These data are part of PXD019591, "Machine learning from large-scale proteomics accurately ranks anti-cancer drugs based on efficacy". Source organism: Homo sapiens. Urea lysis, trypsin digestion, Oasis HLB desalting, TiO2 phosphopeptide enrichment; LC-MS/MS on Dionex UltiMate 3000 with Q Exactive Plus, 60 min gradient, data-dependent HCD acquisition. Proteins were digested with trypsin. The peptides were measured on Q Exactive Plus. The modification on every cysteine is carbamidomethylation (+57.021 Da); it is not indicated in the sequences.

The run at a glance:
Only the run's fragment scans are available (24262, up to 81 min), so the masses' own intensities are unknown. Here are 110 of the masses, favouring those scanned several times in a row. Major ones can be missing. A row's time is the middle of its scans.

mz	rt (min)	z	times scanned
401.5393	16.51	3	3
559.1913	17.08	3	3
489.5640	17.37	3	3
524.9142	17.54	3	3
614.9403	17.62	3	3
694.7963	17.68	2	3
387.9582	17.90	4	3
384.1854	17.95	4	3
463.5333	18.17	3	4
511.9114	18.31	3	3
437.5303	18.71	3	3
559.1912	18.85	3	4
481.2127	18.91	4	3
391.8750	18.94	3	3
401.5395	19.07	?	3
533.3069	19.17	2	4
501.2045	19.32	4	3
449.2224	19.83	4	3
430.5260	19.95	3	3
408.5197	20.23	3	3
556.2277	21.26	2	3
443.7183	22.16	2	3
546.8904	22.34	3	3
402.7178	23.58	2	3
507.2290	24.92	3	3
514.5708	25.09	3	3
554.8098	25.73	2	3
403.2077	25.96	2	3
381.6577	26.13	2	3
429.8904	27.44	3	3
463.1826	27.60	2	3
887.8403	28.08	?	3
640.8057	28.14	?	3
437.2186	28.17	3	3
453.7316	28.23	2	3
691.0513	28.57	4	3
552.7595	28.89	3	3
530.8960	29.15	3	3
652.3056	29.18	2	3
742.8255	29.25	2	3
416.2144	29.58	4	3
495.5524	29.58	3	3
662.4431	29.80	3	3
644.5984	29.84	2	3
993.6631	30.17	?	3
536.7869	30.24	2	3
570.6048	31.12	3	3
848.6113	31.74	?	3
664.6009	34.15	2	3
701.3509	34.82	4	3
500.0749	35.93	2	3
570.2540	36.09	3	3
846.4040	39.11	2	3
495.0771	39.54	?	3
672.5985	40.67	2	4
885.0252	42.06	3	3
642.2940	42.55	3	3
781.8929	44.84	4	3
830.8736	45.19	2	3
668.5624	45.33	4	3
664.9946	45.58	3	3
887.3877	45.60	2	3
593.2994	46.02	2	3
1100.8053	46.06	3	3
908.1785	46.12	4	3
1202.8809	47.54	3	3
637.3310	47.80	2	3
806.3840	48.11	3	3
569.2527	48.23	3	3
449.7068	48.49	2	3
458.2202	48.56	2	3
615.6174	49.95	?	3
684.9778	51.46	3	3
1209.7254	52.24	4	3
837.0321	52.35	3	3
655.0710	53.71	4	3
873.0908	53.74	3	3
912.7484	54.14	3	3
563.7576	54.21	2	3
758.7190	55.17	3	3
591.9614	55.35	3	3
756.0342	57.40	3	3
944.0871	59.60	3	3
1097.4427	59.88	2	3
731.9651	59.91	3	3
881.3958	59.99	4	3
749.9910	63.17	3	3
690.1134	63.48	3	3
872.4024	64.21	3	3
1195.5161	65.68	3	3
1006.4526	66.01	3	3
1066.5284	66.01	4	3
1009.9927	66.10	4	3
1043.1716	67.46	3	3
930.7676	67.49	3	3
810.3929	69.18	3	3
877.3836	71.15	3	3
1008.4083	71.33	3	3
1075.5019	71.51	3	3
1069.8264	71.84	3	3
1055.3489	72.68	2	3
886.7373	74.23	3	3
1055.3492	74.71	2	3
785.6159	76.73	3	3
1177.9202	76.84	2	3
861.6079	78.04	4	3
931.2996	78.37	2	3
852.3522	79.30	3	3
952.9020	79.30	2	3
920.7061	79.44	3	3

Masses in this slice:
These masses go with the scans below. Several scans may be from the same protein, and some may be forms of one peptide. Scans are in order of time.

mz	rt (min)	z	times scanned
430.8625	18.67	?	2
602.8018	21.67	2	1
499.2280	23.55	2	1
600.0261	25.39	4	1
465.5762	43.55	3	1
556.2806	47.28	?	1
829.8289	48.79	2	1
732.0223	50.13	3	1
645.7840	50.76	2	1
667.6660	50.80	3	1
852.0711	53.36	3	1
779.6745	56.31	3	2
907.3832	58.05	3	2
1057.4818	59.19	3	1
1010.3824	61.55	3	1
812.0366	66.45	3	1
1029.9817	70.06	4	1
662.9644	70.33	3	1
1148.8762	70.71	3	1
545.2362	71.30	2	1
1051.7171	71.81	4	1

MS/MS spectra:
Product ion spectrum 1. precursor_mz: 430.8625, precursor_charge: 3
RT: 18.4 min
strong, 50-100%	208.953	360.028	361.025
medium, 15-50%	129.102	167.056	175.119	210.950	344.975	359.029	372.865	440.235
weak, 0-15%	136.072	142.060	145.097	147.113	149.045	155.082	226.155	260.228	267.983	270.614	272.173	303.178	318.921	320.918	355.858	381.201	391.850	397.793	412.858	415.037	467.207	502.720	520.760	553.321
Assignments: 440.235 -> y3 | 175.119 -> y1 | 553.321 -> y4 | 467.207 -> y6++ | 502.720 -> y7++ | 303.178 -> y2
Putative peptide: ANTAY[Phospho]HLHQR (fairly high)
From: Erbin (ERBIN, Q96RT1)

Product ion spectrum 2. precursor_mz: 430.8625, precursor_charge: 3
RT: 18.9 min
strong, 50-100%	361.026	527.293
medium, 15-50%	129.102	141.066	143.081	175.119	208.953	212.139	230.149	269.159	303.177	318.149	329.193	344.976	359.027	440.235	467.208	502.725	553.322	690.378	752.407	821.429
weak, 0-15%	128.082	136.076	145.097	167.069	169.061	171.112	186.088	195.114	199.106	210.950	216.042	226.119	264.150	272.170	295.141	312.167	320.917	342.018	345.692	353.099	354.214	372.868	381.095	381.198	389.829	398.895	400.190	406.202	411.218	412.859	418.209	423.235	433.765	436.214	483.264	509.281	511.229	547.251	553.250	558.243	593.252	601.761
Same precursor as scan 1. Shared peaks include that scan's y1, y2, y3, y4, y6++ and y7++.
Assignments: 440.235 -> y3 | 175.119 -> y1 | 467.208 -> y6++ | 553.322 -> y4 | 502.725 -> y7++ | 690.378 -> y5 | 303.177 -> y2 | 345.692 -> y5++ | 169.061 -> b2-NH3 | 553.250 -> y8++ | 186.088 -> b2 | 601.761 -> y9-NH3++ | 216.042 -> Imm-Y(ph) | 136.076 -> Imm-Y
Putative peptide: ANTAY[Phospho]HLHQR (high)
From: Erbin (ERBIN, Q96RT1)

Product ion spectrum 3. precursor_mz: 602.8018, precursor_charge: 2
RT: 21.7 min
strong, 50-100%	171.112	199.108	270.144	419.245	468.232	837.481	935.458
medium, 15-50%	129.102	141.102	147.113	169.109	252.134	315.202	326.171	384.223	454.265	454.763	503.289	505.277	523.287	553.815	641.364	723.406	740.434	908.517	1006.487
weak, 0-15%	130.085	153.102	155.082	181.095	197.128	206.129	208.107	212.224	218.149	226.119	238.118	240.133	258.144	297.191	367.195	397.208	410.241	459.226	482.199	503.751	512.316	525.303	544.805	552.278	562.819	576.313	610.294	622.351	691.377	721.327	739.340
Assignments: 837.481 -> y8-H3PO4 | 419.245 -> y8-H3PO4++ | 199.108 -> b2 | 935.458 -> y8 | 270.144 -> b3 | 468.232 -> y8++ | 171.112 -> a2 | 384.223 -> y4-H3PO4 | 315.202 -> y3 | 553.815 -> prec-H3PO4++ | 129.102 -> y1-H2O | 908.517 -> y9-H3PO4 | 454.763 -> y9-H3PO4++ | 252.134 -> b3-H2O | 454.265 -> internal PVEK | 503.289 -> y10-H3PO4++ | 147.113 -> y1 | 1006.487 -> y9 | 326.171 -> internal PVE | 641.364 -> y6-H3PO4 | 740.434 -> y7-H3PO4 | 723.406 -> b7 | 552.278 -> y10++ | 512.316 -> y5-H3PO4 | 197.128 -> internal PV | 503.751 -> y9++ | 721.327 -> y6-H2O | 482.199 -> y4 | 739.340 -> y6 | 397.208 -> internal APVE | 130.085 -> y1-NH3 | 610.294 -> y5 | 240.133 -> internal EK-H2O | 622.351 -> internal PAPVEK | 297.191 -> y3-H2O | 367.195 -> b4 | 459.226 -> y8-H2O++ | 218.149 -> y2 | 258.144 -> internal EK | 181.095 -> b2-H2O
Putative peptide: TPAPVEKS[Phospho]PAK (high)
From: Histone H1.5 (H1-5, P16401)

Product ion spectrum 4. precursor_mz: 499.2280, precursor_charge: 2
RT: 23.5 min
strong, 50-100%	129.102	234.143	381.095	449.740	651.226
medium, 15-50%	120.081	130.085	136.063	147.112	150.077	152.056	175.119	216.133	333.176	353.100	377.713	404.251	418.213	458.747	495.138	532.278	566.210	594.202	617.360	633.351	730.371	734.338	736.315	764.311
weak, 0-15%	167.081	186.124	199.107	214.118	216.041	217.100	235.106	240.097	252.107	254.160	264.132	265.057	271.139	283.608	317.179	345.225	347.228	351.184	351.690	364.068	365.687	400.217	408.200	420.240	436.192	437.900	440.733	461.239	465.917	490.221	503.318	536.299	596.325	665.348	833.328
Assignments: 381.095 -> b2 | 129.102 -> y1-H2O | 651.226 -> b5 | 234.143 -> y2 | 147.112 -> y1 | 130.085 -> y1-NH3 | 377.713 -> y7++ | 764.311 -> b6 | 617.360 -> y6 | 594.202 -> b4 | 495.138 -> b3 | 736.315 -> a6 | 216.133 -> y2-H2O | 404.251 -> y4 | 353.100 -> a2 | 566.210 -> a4 | 833.328 -> b7-H2O | 216.041 -> a1 | 490.221 -> prec-H2O++ | 503.318 -> y5 | 271.139 -> internal NVG | 214.118 -> internal NV | 252.107 -> internal HN | 347.228 -> y3 | 408.200 -> internal HNVG | 186.124 -> internal NV-CO
Putative peptide: Y[Phospho]HNVGLSK (high)
From: Heterogeneous nuclear ribonucleoprotein D0 (HNRNPD, Q14103)

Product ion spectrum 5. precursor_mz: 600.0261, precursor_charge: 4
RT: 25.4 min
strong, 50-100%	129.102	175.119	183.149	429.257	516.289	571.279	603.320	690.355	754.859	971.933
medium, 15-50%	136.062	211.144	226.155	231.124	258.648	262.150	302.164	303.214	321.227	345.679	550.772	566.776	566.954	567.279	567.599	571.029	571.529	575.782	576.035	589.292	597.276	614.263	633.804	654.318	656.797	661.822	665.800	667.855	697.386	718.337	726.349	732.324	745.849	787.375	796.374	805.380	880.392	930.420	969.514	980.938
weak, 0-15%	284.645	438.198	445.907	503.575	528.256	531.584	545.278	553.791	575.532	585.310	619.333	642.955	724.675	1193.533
Assignments: 516.289 -> y5-H3PO4 | 603.320 -> y6-H3PO4 | 754.859 -> b14++ | 183.149 -> internal PL-CO | 690.355 -> y7-H3PO4 | 429.257 -> y4-H3PO4 | 175.119 -> y1 | 980.938 -> y19-H3PO4++ | 258.648 -> y5-H3PO4++ | 661.822 -> b12++ | 796.374 -> b15-H2O++ | 345.679 -> y7-H3PO4++ | 665.800 -> y13-H3PO4++ | 211.144 -> internal PL | 969.514 -> b9 | 302.164 -> y6-H3PO4++ | 576.035 -> prec-H3PO4++++ 2nd isotope | 226.155 -> b2 | 614.263 -> y5 | 930.420 -> y18-H3PO4++ | 726.349 -> b13++ | 303.214 -> y2 | 321.227 -> b3-H2O | 575.782 -> prec-H3PO4++++ isotope | 597.276 -> y12-H3PO4++ | 805.380 -> b15++ | 745.849 -> b14-H2O++ | 1193.533 -> y12-H3PO4 | 503.575 -> b14+++ | 575.532 -> prec-H3PO4++++ | 545.278 -> b10-NH3++ | 553.791 -> b10++
Putative peptide: KPLTTSGFHHSEEGTSSSGS[Phospho]KR (high)
From: Centrosomal protein of 170 kDa (CEP170, Q5SW79)

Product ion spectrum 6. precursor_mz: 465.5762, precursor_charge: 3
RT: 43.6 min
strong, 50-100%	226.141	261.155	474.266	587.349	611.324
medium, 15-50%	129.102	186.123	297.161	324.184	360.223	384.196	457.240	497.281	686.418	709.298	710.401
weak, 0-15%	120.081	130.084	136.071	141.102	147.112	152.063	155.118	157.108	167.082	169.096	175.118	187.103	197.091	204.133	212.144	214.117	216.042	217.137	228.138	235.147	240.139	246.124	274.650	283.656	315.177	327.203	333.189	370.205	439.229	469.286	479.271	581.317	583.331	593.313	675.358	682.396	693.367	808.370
Assignments: 611.324 -> b6-H3PO4 | 587.349 -> y6 | 474.266 -> y5 | 261.155 -> y3 | 497.281 -> b5-H3PO4 | 360.223 -> y4 | 384.196 -> b4-H3PO4 | 186.123 -> y2-H2O | 709.298 -> b6 | 686.418 -> y7 | 457.240 -> y5-NH3 | 129.102 -> y1-H2O | 204.133 -> y2 | 147.112 -> y1 | 214.117 -> internal NV | 327.203 -> internal LNV | 808.370 -> b7 | 315.177 -> b3 | 130.084 -> y1-NH3
Putative peptide: RASS[Phospho]LNVLNVGGK (fairly high); else RAS[Phospho]SLNVLNVGGK (very low)
The site of the modification is ambiguous.
From: Isoform J of Kinesin light chain 1 (KLC1, Q07866-4) (or a close relative)

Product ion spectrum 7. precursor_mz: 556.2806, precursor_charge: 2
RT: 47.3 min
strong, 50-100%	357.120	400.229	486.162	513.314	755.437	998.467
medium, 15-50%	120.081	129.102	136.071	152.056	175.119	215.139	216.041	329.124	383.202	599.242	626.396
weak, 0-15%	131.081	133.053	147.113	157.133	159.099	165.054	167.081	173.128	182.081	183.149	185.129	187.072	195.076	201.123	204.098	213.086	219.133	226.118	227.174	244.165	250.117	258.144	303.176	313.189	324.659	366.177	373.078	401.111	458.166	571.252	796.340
Assignments: 400.229 -> y3 | 755.437 -> y6 | 998.467 -> y7 | 486.162 -> b3 | 513.314 -> y4 | 357.120 -> b2 | 626.396 -> y5 | 175.119 -> y1 | 383.202 -> y3-NH3 | 329.124 -> a2 | 216.041 -> Imm-Y(ph) | 599.242 -> b4 | 373.078 -> internal Y[Phospho]E | 571.252 -> a4 | 226.118 -> internal PQ | 458.166 -> a3 | 303.176 -> y2 | 227.174 -> internal IL
Putative peptide: IY[Phospho]EILPQR (high)
From: CXXC-type zinc finger protein 1 (CXXC1, Q9P0U4)

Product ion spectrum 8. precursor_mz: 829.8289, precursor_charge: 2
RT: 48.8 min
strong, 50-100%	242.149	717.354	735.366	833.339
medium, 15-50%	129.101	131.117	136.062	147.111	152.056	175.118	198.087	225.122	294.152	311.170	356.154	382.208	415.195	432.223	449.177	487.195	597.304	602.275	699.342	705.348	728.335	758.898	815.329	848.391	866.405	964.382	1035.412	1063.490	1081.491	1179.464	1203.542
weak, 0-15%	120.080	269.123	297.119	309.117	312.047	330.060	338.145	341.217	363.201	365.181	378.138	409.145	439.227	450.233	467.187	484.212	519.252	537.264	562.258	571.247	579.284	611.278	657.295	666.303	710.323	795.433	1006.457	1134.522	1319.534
Assignments: 833.339 -> y7 | 735.366 -> y7-H3PO4 | 242.149 -> b2 | 311.170 -> b3-H3PO4 | 225.122 -> b2-NH3 | 129.101 -> y1-H2O | 728.335 -> b8-H3PO4 | 815.329 -> y7-H2O | 964.382 -> y8 | 1081.491 -> y11-H3PO4 | 382.208 -> b4-H3PO4 | 1179.464 -> y11 | 1035.412 -> y9 | 866.405 -> y8-H3PO4 | 147.111 -> y1 | 1319.534 -> y13-H3PO4 | 439.227 -> b5-H3PO4 | 363.201 -> y3-H3PO4 | 120.080 -> Imm-F | 450.233 -> y4-H3PO4 | 537.264 -> y5-H3PO4 | 409.145 -> b3
Putative peptide: LQS[Phospho]AGSAMPTSSS[Phospho]FK (medium); else LQS[Phospho]AGSAMPTSS[Phospho]SFK (very low); else LQS[Phospho]AGSAMPTS[Phospho]SSFK (very low)
The site of the modification is ambiguous.
From: Centrosomal protein of 170 kDa (CEP170, Q5SW79)

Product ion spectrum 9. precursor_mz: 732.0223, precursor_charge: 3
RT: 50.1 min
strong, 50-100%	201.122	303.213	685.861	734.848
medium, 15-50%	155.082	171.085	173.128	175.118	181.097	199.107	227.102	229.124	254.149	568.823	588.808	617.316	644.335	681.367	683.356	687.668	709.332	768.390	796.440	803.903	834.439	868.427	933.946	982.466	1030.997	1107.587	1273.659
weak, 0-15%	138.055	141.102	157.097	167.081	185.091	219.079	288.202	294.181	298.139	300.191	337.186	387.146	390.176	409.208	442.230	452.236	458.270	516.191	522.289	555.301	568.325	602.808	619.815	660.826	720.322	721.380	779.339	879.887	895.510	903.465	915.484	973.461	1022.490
Assignments: 201.122 -> b2 | 685.861 -> y13-H3PO4++ | 734.848 -> y13++ | 173.128 -> a2 | 175.118 -> y1 | 588.808 -> y11-H3PO4++ | 1107.587 -> y10 | 796.440 -> y7 | 683.356 -> y6 | 1273.659 -> y12-H3PO4 | 300.191 -> b3 | 555.301 -> y5 | 721.380 -> y14-H3PO4++ | 895.510 -> y8 | 298.139 -> internal PEA
Putative peptide: TVVEPEAPPS[Phospho]PDVLQAATHR (high)
From: PHD and RING finger domain-containing protein 1 (PHRF1, Q9P1Y6)

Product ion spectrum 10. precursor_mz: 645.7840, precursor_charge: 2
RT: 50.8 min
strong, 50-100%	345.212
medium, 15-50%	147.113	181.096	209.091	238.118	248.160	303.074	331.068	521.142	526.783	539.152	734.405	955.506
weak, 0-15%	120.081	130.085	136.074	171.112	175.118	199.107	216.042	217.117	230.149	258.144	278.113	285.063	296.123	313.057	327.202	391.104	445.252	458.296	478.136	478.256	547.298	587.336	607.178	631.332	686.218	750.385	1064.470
Assignments: 345.212 -> y3 | 539.152 -> b4-H2O | 734.405 -> y6 | 147.113 -> y1 | 209.091 -> b2-H2O | 331.068 -> internal SY[Phospho] | 248.160 -> y2 | 303.074 -> internal SY[Phospho]-CO | 216.042 -> Imm-Y(ph) | 607.178 -> internal SY[Phospho]FE | 458.296 -> y4 | 313.057 -> internal SY[Phospho]-H2O | 199.107 -> a2 | 327.202 -> y3-H2O | 1064.470 -> y8 | 136.074 -> Imm-Y | 686.218 -> b5-H2O | 478.136 -> internal SY[Phospho]F | 296.123 -> b3-H2O | 587.336 -> y5 | 130.085 -> y1-NH3 | 230.149 -> y2-H2O | 120.081 -> Imm-F | 391.104 -> internal Y[Phospho]F
Putative peptide: EPSY[Phospho]FEIPTK (fairly high); else EPS[Phospho]YFEIPTK (very low)
The site of the modification is ambiguous.
From: Centrosomal protein of 170 kDa (CEP170, Q5SW79) (or a close relative)

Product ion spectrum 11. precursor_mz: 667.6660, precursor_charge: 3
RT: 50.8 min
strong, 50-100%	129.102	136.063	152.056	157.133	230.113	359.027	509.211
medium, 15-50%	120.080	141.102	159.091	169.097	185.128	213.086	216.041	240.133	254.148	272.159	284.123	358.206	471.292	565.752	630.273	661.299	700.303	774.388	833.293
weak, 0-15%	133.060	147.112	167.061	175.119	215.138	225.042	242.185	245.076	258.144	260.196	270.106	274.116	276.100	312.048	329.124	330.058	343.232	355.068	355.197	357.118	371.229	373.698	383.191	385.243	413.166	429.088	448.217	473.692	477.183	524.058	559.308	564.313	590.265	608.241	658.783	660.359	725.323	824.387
Assignments: 230.113 -> y2 | 509.211 -> b8++ | 157.133 -> a2 | 661.299 -> b6 | 358.206 -> y3 | 700.303 -> b12-H2O++ | 630.273 -> b10++ | 216.041 -> Imm-Y(ph) | 185.128 -> b2 | 774.388 -> b7 | 272.159 -> b3 | 254.148 -> b3-H2O | 471.292 -> y4 | 565.752 -> b9++ | 213.086 -> y2-NH3 | 658.783 -> b11++ | 477.183 -> internal SDHH | 385.243 -> internal GTLL | 133.060 -> y1
Putative peptide: ALSDHHIY[Phospho]LEGTLLKPN (high)
From: Fructose-bisphosphate aldolase A (ALDOA, P04075)

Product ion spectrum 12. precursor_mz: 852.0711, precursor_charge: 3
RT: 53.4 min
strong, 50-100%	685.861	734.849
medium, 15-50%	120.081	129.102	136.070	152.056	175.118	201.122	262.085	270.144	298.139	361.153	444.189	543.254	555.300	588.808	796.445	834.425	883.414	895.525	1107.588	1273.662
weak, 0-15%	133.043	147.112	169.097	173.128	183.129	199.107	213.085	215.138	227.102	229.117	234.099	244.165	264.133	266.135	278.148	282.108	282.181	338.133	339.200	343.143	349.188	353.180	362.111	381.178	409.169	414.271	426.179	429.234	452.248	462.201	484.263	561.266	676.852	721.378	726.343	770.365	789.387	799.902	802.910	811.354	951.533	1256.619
Relative to scan 9, this peptide measures about 360.15 Da heavier. The peaks in common include that scan's y1, y5, y7, y10 and y13++. Moved by the same mass: scan 9's b2 to 561.266 (b5 here).
Assignments: 685.861 -> y13-H3PO4++ | 734.849 -> y13++ | 1107.588 -> y10 | 588.808 -> y11-H3PO4++ | 834.425 -> y16-H3PO4++ | 262.085 -> b2 | 444.189 -> b4-H2O | 1273.662 -> y12-H3PO4 | 883.414 -> y16++ | 201.122 -> internal VT | 175.118 -> y1 | 361.153 -> b3 | 543.254 -> b5-H2O | 796.445 -> y7 | 298.139 -> internal PEA | 555.300 -> y5 | 721.378 -> y14-H3PO4++ | 362.111 -> internal PPS[Phospho] | 726.343 -> y13-NH3++ | 227.102 -> internal EP | 561.266 -> b5 | 343.143 -> b3-H2O | 169.097 -> internal AP | 199.107 -> internal EP-CO | 484.263 -> y4 | 462.201 -> b4 | 173.128 -> internal VT-CO | 229.117 -> internal VE | 789.387 -> b7 | 770.365 -> y14++ | 429.234 -> internal TVVE | 213.085 -> internal PD | 133.043 -> Imm-C(cam)
Putative peptide: TCVTVVEPEAPPS[Phospho]PDVLQAATHR (high)
From: PHD and RING finger domain-containing protein 1 (PHRF1, Q9P1Y6)

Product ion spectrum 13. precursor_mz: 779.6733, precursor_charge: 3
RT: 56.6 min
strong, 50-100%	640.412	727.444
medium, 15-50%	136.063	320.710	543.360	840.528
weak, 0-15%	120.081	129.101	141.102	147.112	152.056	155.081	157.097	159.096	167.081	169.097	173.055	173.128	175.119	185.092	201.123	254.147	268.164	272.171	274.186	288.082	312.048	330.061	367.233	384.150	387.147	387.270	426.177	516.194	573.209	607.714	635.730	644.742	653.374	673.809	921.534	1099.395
Assignments: 640.412 -> y6 | 727.444 -> y7 | 840.528 -> y8 | 320.710 -> y6++ | 543.360 -> y5 | 175.119 -> y1 | 185.092 -> b2 | 387.270 -> y3 | 157.097 -> a2 | 516.194 -> b5 | 155.081 -> internal GP | 387.147 -> b4 | 573.209 -> b6 | 367.233 -> internal PGVL | 288.082 -> internal GDD | 1099.395 -> b12-H3PO4 | 173.055 -> internal GD | 274.186 -> y2 | 167.081 -> b2-H2O | 201.123 -> internal LS | 173.128 -> internal LS-CO
Putative peptide: SPSDEGPGS[Phospho]MGDDGQLSPGVLVR (high)
From: Mitogen-activated protein kinase kinase kinase kinase 1 (MAP4K1, Q92918)

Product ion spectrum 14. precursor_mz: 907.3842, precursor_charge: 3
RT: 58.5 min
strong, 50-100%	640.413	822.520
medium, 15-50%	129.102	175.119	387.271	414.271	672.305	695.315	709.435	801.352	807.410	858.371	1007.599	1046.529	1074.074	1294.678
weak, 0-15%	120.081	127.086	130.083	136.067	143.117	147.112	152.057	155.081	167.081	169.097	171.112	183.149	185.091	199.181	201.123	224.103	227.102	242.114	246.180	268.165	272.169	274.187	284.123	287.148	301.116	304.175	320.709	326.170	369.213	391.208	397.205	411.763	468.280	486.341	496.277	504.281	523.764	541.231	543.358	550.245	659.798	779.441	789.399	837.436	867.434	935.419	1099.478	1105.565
Relative to scan 13, this peptide measures about 383.13 Da heavier. Shared peaks include scan 13's y1, y2, y3, y5, y6 and y6++.
Assignments: 640.413 -> y6 | 822.520 -> y8-H3PO4 | 387.271 -> y3 | 858.371 -> b8-H3PO4 | 801.352 -> b7-H3PO4 | 175.119 -> y1 | 672.305 -> b6-H3PO4 | 709.435 -> y7-H3PO4 | 1007.599 -> y10-H3PO4 | 807.410 -> y7 | 1294.678 -> y13-H3PO4 | 1105.565 -> y10 | 274.187 -> y2 | 1099.478 -> b11-H3PO4 | 543.358 -> y5 | 120.081 -> Imm-F | 391.208 -> b3 | 304.175 -> b2 | 287.148 -> b2-NH3 | 185.091 -> internal SP | 155.081 -> internal GP | 550.245 -> b11-H3PO4++ | 224.103 -> internal PGS-H2O | 242.114 -> internal PGS | 411.763 -> y8-H3PO4++ | 789.399 -> y7-H2O | 167.081 -> internal SP-H2O | 486.341 -> y4 | 659.798 -> y12-NH3++ | 127.086 -> internal GP-CO | 320.709 -> y6++ | 284.123 -> internal EGP | 301.116 -> internal DGQ
Putative peptide: FRSPS[Phospho]DEGPGSMGDDGQLS[Phospho]PGVLVR (medium); else FRS[Phospho]PSDEGPGSMGDDGQLS[Phospho]PGVLVR (very low)
The site of the modification is ambiguous.
From: Mitogen-activated protein kinase kinase kinase kinase 1 (MAP4K1, Q92918)

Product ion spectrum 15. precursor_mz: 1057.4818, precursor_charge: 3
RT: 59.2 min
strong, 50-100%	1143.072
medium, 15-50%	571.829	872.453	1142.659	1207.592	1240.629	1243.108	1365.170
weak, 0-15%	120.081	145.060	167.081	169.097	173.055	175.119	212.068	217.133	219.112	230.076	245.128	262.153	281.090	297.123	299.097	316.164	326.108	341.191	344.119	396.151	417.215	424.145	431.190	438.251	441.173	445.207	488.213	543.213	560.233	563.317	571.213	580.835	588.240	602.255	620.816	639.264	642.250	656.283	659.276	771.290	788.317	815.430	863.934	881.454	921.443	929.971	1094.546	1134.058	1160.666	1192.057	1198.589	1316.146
Assignments: 1143.072 -> y20-H3PO4++ | 571.829 -> y10-H3PO4++ | 872.453 -> y15-H3PO4++ | 1243.108 -> y22-H3PO4++ | 1142.659 -> y10-H3PO4 | 1365.170 -> y24-H3PO4++ | 1207.592 -> y21-H3PO4++ | 1240.629 -> y10 | 217.133 -> internal PF-CO | 815.430 -> y14-H3PO4++ | 245.128 -> internal PF | 1192.057 -> y20++ | 445.207 -> internal PFAE | 571.213 -> b6-NH3 | 316.164 -> internal PFA | 642.250 -> b7-NH3 | 921.443 -> y15++ | 424.145 -> b5-NH3 | 341.191 -> y3-H3PO4 | 344.119 -> b4 | 620.816 -> y10++ | 788.317 -> b8 | 173.055 -> b2 | 488.213 -> internal PFQD | 230.076 -> b3 | 771.290 -> b8-NH3 | 656.283 -> internal PSELDN | 1094.546 -> y19-H3PO4++ | 929.971 -> y16-H3PO4++ | 659.276 -> b7 | 175.119 -> y1 | 212.068 -> b3-H2O | 438.251 -> y7-H3PO4++ | 120.081 -> Imm-F | 326.108 -> b4-H2O | 588.240 -> b6 | 441.173 -> b5 | 145.060 -> a2 | 169.097 -> internal PA | 219.112 -> internal FA
Putative peptide: DGGNPFAEPSELDNPFQDPAVIQHRPS[Phospho]R (high)
From: Secretory carrier-associated membrane protein 3 (SCAMP3, O14828)

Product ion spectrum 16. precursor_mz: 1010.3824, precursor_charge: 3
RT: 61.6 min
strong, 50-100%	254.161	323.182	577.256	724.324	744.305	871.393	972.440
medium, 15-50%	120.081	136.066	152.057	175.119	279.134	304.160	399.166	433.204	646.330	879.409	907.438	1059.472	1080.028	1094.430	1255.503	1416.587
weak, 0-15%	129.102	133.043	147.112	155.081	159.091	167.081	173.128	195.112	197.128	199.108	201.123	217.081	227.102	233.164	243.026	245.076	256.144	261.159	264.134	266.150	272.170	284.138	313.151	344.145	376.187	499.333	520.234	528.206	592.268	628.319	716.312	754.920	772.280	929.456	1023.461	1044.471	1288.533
Assignments: 744.305 -> b6 | 724.324 -> y6 | 254.161 -> b2 | 577.256 -> y5 | 871.393 -> y7 | 323.182 -> b3-H3PO4 | 972.440 -> y8 | 1059.472 -> y9 | 1416.587 -> y13-H3PO4 | 646.330 -> b6-H3PO4 | 175.119 -> y1 | 399.166 -> internal PWD | 304.160 -> y2 | 1094.430 -> y19-H3PO4++ | 120.081 -> Imm-F | 433.204 -> y3 | 1288.533 -> y11-H3PO4 | 520.234 -> y4 | 195.112 -> internal PP | 772.280 -> internal PWDEED | 256.144 -> internal PW-CO | 245.076 -> internal DE | 528.206 -> internal EPWD | 227.102 -> internal PE | 284.138 -> internal PW | 929.456 -> b8-H3PO4 | 716.312 -> a6 | 217.081 -> internal SE | 159.091 -> Imm-W | 199.108 -> internal PE-CO | 133.043 -> Imm-C(cam)
Putative peptide: RPS[Phospho]PPEPWDEEDGAS[Phospho]CSTFFGSEER (high)
From: PHD and RING finger domain-containing protein 1 (PHRF1, Q9P1Y6)

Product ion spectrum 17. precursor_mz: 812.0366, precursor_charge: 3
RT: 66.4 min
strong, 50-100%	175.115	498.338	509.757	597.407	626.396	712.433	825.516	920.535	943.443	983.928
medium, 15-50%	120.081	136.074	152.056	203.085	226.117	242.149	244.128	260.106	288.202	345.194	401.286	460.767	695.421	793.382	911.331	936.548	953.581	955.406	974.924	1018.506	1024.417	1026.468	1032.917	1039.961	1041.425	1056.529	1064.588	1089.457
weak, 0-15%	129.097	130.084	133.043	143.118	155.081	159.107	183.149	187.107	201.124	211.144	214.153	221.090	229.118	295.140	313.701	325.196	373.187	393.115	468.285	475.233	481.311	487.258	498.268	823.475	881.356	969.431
Assignments: 626.396 -> y5 | 920.535 -> y8-H3PO4 | 175.115 -> y1 | 509.757 -> y8++ | 136.074 -> Imm-Y | 260.106 -> b3 | 1018.506 -> y8 | 1064.588 -> y10-H3PO4 | 203.085 -> b2 | 120.081 -> Imm-F | 345.194 -> a4 | 288.202 -> y2 | 695.421 -> y6-H3PO4 | 242.149 -> internal AGI | 401.286 -> y3 | 460.767 -> y8-H3PO4++ | 793.382 -> y6 | 823.475 -> y7-H3PO4 | 393.115 -> internal PQS[Phospho] | 373.187 -> b4 | 133.043 -> Imm-C(cam) | 313.701 -> y5++
Putative peptide: MAGIFDVNTCYGSPQS[Phospho]PQLIR (high)
From: Nucleoporin NDC1 (NDC1, Q9BTX1)

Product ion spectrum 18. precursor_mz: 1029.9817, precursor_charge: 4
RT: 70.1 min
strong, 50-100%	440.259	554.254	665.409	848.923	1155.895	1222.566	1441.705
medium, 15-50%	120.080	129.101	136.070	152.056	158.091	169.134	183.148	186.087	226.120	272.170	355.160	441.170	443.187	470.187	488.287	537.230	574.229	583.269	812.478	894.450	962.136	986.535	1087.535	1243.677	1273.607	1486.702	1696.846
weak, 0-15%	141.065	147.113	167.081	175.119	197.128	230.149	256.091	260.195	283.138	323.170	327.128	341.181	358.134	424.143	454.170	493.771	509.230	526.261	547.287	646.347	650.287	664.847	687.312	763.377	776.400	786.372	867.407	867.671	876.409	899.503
Assignments: 848.923 -> y15++ | 1222.566 -> y21++ | 665.409 -> y6 | 554.254 -> b6-H3PO4 | 1155.895 -> y30+++ | 440.259 -> y4 | 1243.677 -> y12 | 986.535 -> y9 | 186.087 -> b2 | 470.187 -> internal PQED | 158.091 -> a2 | 583.269 -> internal PQEDL | 355.160 -> internal PQE | 812.478 -> y7 | 272.170 -> y2 | 120.080 -> Imm-F | 441.170 -> b5-H3PO4 | 1486.702 -> y13 | 1696.846 -> y15 | 899.503 -> y8 | 358.134 -> b4 | 175.119 -> y1 | 454.170 -> internal PLY[Phospho] | 230.149 -> internal TK | 493.771 -> y9++
Putative peptide: NAGDT[Phospho]LPQEDLPLTKPEMFENPLY[Phospho]GSLSSFPKPAPR (fairly high); else NAGDTLPQEDLPLT[Phospho]KPEMFENPLY[Phospho]GSLSSFPKPAPR (very low)
The site of the modification is ambiguous.
From: Phosphatidylinositol 3,4,5-trisphosphate 5-phosphatase 1 (INPP5D, Q92835)

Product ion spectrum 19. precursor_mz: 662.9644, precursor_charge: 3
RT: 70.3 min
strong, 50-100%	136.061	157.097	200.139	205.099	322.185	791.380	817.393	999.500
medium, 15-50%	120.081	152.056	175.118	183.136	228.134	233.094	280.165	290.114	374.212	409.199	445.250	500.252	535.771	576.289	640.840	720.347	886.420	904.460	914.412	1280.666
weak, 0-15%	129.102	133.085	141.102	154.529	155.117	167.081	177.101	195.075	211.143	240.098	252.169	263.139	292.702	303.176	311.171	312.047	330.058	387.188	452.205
Assignments: 791.380 -> y7 | 205.099 -> a2 | 535.771 -> y10-H3PO4++ | 120.081 -> Imm-F | 576.289 -> y5 | 445.250 -> y4 | 233.094 -> b2 | 175.118 -> y1 | 640.840 -> y12-H3PO4++ | 1280.666 -> y12-H3PO4 | 904.460 -> y8 | 290.114 -> b3 | 374.212 -> y3 | 387.188 -> y7-H2O++ | 303.176 -> y2
Putative peptide: TMGFGDPLS[Phospho]PLQSMAAQR (high)
From: Poly(U)-binding-splicing factor PUF60 (PUF60, Q9UHX1)

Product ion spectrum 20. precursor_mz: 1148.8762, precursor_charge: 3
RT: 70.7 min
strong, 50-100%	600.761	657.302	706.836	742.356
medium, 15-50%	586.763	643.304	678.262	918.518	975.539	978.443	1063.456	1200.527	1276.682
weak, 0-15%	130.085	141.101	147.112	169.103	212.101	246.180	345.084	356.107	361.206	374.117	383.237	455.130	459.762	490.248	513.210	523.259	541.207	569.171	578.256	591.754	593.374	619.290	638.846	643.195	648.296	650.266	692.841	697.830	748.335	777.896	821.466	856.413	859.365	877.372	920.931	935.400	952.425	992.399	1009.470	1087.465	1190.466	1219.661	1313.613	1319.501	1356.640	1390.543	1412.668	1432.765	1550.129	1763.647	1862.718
Assignments: 1276.682 -> y12 | 918.518 -> y8 | 975.539 -> y9 | 593.374 -> y5 | 141.101 -> a2 | 455.130 -> internal PNY[Phospho] | 1219.661 -> y11 | 1432.765 -> y14 | 246.180 -> y2 | 1009.470 -> y18++ | 1087.465 -> b11 | 147.112 -> y1 | 513.210 -> b5 | 638.846 -> y12++ | 643.195 -> internal PNY[Phospho]MG | 459.762 -> y8++ | 130.085 -> y1-NH3 | 821.466 -> y7 | 569.171 -> internal NPNY[Phospho] | 383.237 -> y3 | 952.425 -> y17-NH3++
Putative peptide: APPCSGSSITEIINPNY[Phospho]MGVGPFGPPMPLHVK (fairly high)
From: Phosphatidylinositol 3,4,5-trisphosphate 5-phosphatase 1 (INPP5D, Q92835)

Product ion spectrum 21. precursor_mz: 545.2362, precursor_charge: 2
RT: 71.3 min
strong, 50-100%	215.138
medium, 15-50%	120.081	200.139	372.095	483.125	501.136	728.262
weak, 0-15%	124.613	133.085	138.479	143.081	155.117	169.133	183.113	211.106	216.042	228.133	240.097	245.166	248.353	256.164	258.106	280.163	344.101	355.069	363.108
Assignments: -
Putative peptide: unidentified

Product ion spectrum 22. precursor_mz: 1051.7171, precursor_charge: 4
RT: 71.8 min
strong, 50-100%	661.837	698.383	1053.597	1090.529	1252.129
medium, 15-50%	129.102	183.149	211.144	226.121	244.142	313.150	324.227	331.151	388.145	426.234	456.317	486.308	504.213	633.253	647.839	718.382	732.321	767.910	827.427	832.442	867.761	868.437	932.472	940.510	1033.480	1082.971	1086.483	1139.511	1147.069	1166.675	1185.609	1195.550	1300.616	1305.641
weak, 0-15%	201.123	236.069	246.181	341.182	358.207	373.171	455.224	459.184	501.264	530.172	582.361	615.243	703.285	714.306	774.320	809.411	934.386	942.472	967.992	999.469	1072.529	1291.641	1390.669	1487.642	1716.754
Assignments: 698.383 -> y6 | 1053.597 -> y9 | 940.510 -> y8 | 1082.971 -> y18-H3PO4++ | 827.427 -> y7 | 1139.511 -> y19-H3PO4++ | 732.321 -> b7 | 486.308 -> y4 | 129.102 -> y1-H2O | 324.227 -> internal PII | 633.253 -> b6 | 504.213 -> b5 | 388.145 -> internal GSQD | 1086.483 -> b11-H2O | 1166.675 -> y10 | 1487.642 -> b15-H2O | 999.469 -> y17-H3PO4++ | 934.386 -> b9 | 809.411 -> y7-H2O | 373.171 -> internal DTGV | 358.207 -> y3 | 615.243 -> b6-H2O | 455.224 -> internal PDKN | 714.306 -> b7-H2O | 341.182 -> y3-NH3
Putative peptide: MDTGVEVSDIGSQDAPIILS[Phospho]DS[Phospho]EEEEMIILEPDKNPK (fairly high)
From: Exosome complex component RRP45 (EXOSC9, Q06265)

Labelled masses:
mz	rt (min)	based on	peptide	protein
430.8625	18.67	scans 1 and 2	ANTAY[Phospho]HLHQR	ERBIN
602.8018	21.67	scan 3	TPAPVEKS[Phospho]PAK	H1-5
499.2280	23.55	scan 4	Y[Phospho]HNVGLSK	HNRNPD
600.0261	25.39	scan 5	KPLTTSGFHHSEEGTSSSGS[Phospho]KR	CEP170
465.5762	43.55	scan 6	RASS[Phospho]LNVLNVGGK (site uncertain)	KLC1 (or a close relative)
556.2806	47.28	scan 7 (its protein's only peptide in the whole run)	IY[Phospho]EILPQR	CXXC1 (rests on one peptide)
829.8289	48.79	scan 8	LQS[Phospho]AGSAMPTSSS[Phospho]FK (site uncertain)	CEP170
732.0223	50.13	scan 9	TVVEPEAPPS[Phospho]PDVLQAATHR	PHRF1
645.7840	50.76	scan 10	EPSY[Phospho]FEIPTK (site uncertain)	CEP170 (or a close relative)
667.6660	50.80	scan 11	ALSDHHIY[Phospho]LEGTLLKPN	ALDOA
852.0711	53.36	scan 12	TCVTVVEPEAPPS[Phospho]PDVLQAATHR	PHRF1
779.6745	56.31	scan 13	SPSDEGPGS[Phospho]MGDDGQLSPGVLVR	MAP4K1
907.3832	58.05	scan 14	FRSPS[Phospho]DEGPGSMGDDGQLS[Phospho]PGVLVR (site uncertain)	MAP4K1
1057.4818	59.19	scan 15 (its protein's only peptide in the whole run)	DGGNPFAEPSELDNPFQDPAVIQHRPS[Phospho]R	SCAMP3 (rests on one peptide)
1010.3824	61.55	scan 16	RPS[Phospho]PPEPWDEEDGAS[Phospho]CSTFFGSEER	PHRF1
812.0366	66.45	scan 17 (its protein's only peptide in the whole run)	MAGIFDVNTCYGSPQS[Phospho]PQLIR	NDC1 (rests on one peptide)
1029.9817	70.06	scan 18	NAGDT[Phospho]LPQEDLPLTKPEMFENPLY[Phospho]GSLSSFPKPAPR (site uncertain)	INPP5D
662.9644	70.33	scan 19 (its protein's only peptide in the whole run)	TMGFGDPLS[Phospho]PLQSMAAQR	PUF60 (rests on one peptide)
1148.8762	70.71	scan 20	APPCSGSSITEIINPNY[Phospho]MGVGPFGPPMPLHVK	INPP5D
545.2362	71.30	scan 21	unknown	-
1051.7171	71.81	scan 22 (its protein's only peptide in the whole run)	MDTGVEVSDIGSQDAPIILS[Phospho]DS[Phospho]EEEEMIILEPDKNPK	EXOSC9 (rests on one peptide)

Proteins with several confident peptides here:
- Scans 5, 8 and 10: 3 peptides of Centrosomal protein of 170 kDa (CEP170, Q5SW79). These scans cover residues 237-246, 561-582 and 1268-1282 of its 1584 residues. 1 of the peptides could also come from a close relative.
- Scans 9, 12 and 16: 3 peptides of PHD and RING finger domain-containing protein 1 (PHRF1, Q9P1Y6). These scans cover residues 934-958 and 961-983 of its 1649 residues.
- Scans 13 and 14: 2 peptides of Mitogen-activated protein kinase kinase kinase kinase 1 (MAP4K1, Q92918). These scans cover residues 403-427 of its 833 residues.
- Scans 18 and 20: 2 peptides of Phosphatidylinositol 3,4,5-trisphosphate 5-phosphatase 1 (INPP5D, Q92835). These scans cover residues 899-930 and 999-1034 of its 1189 residues.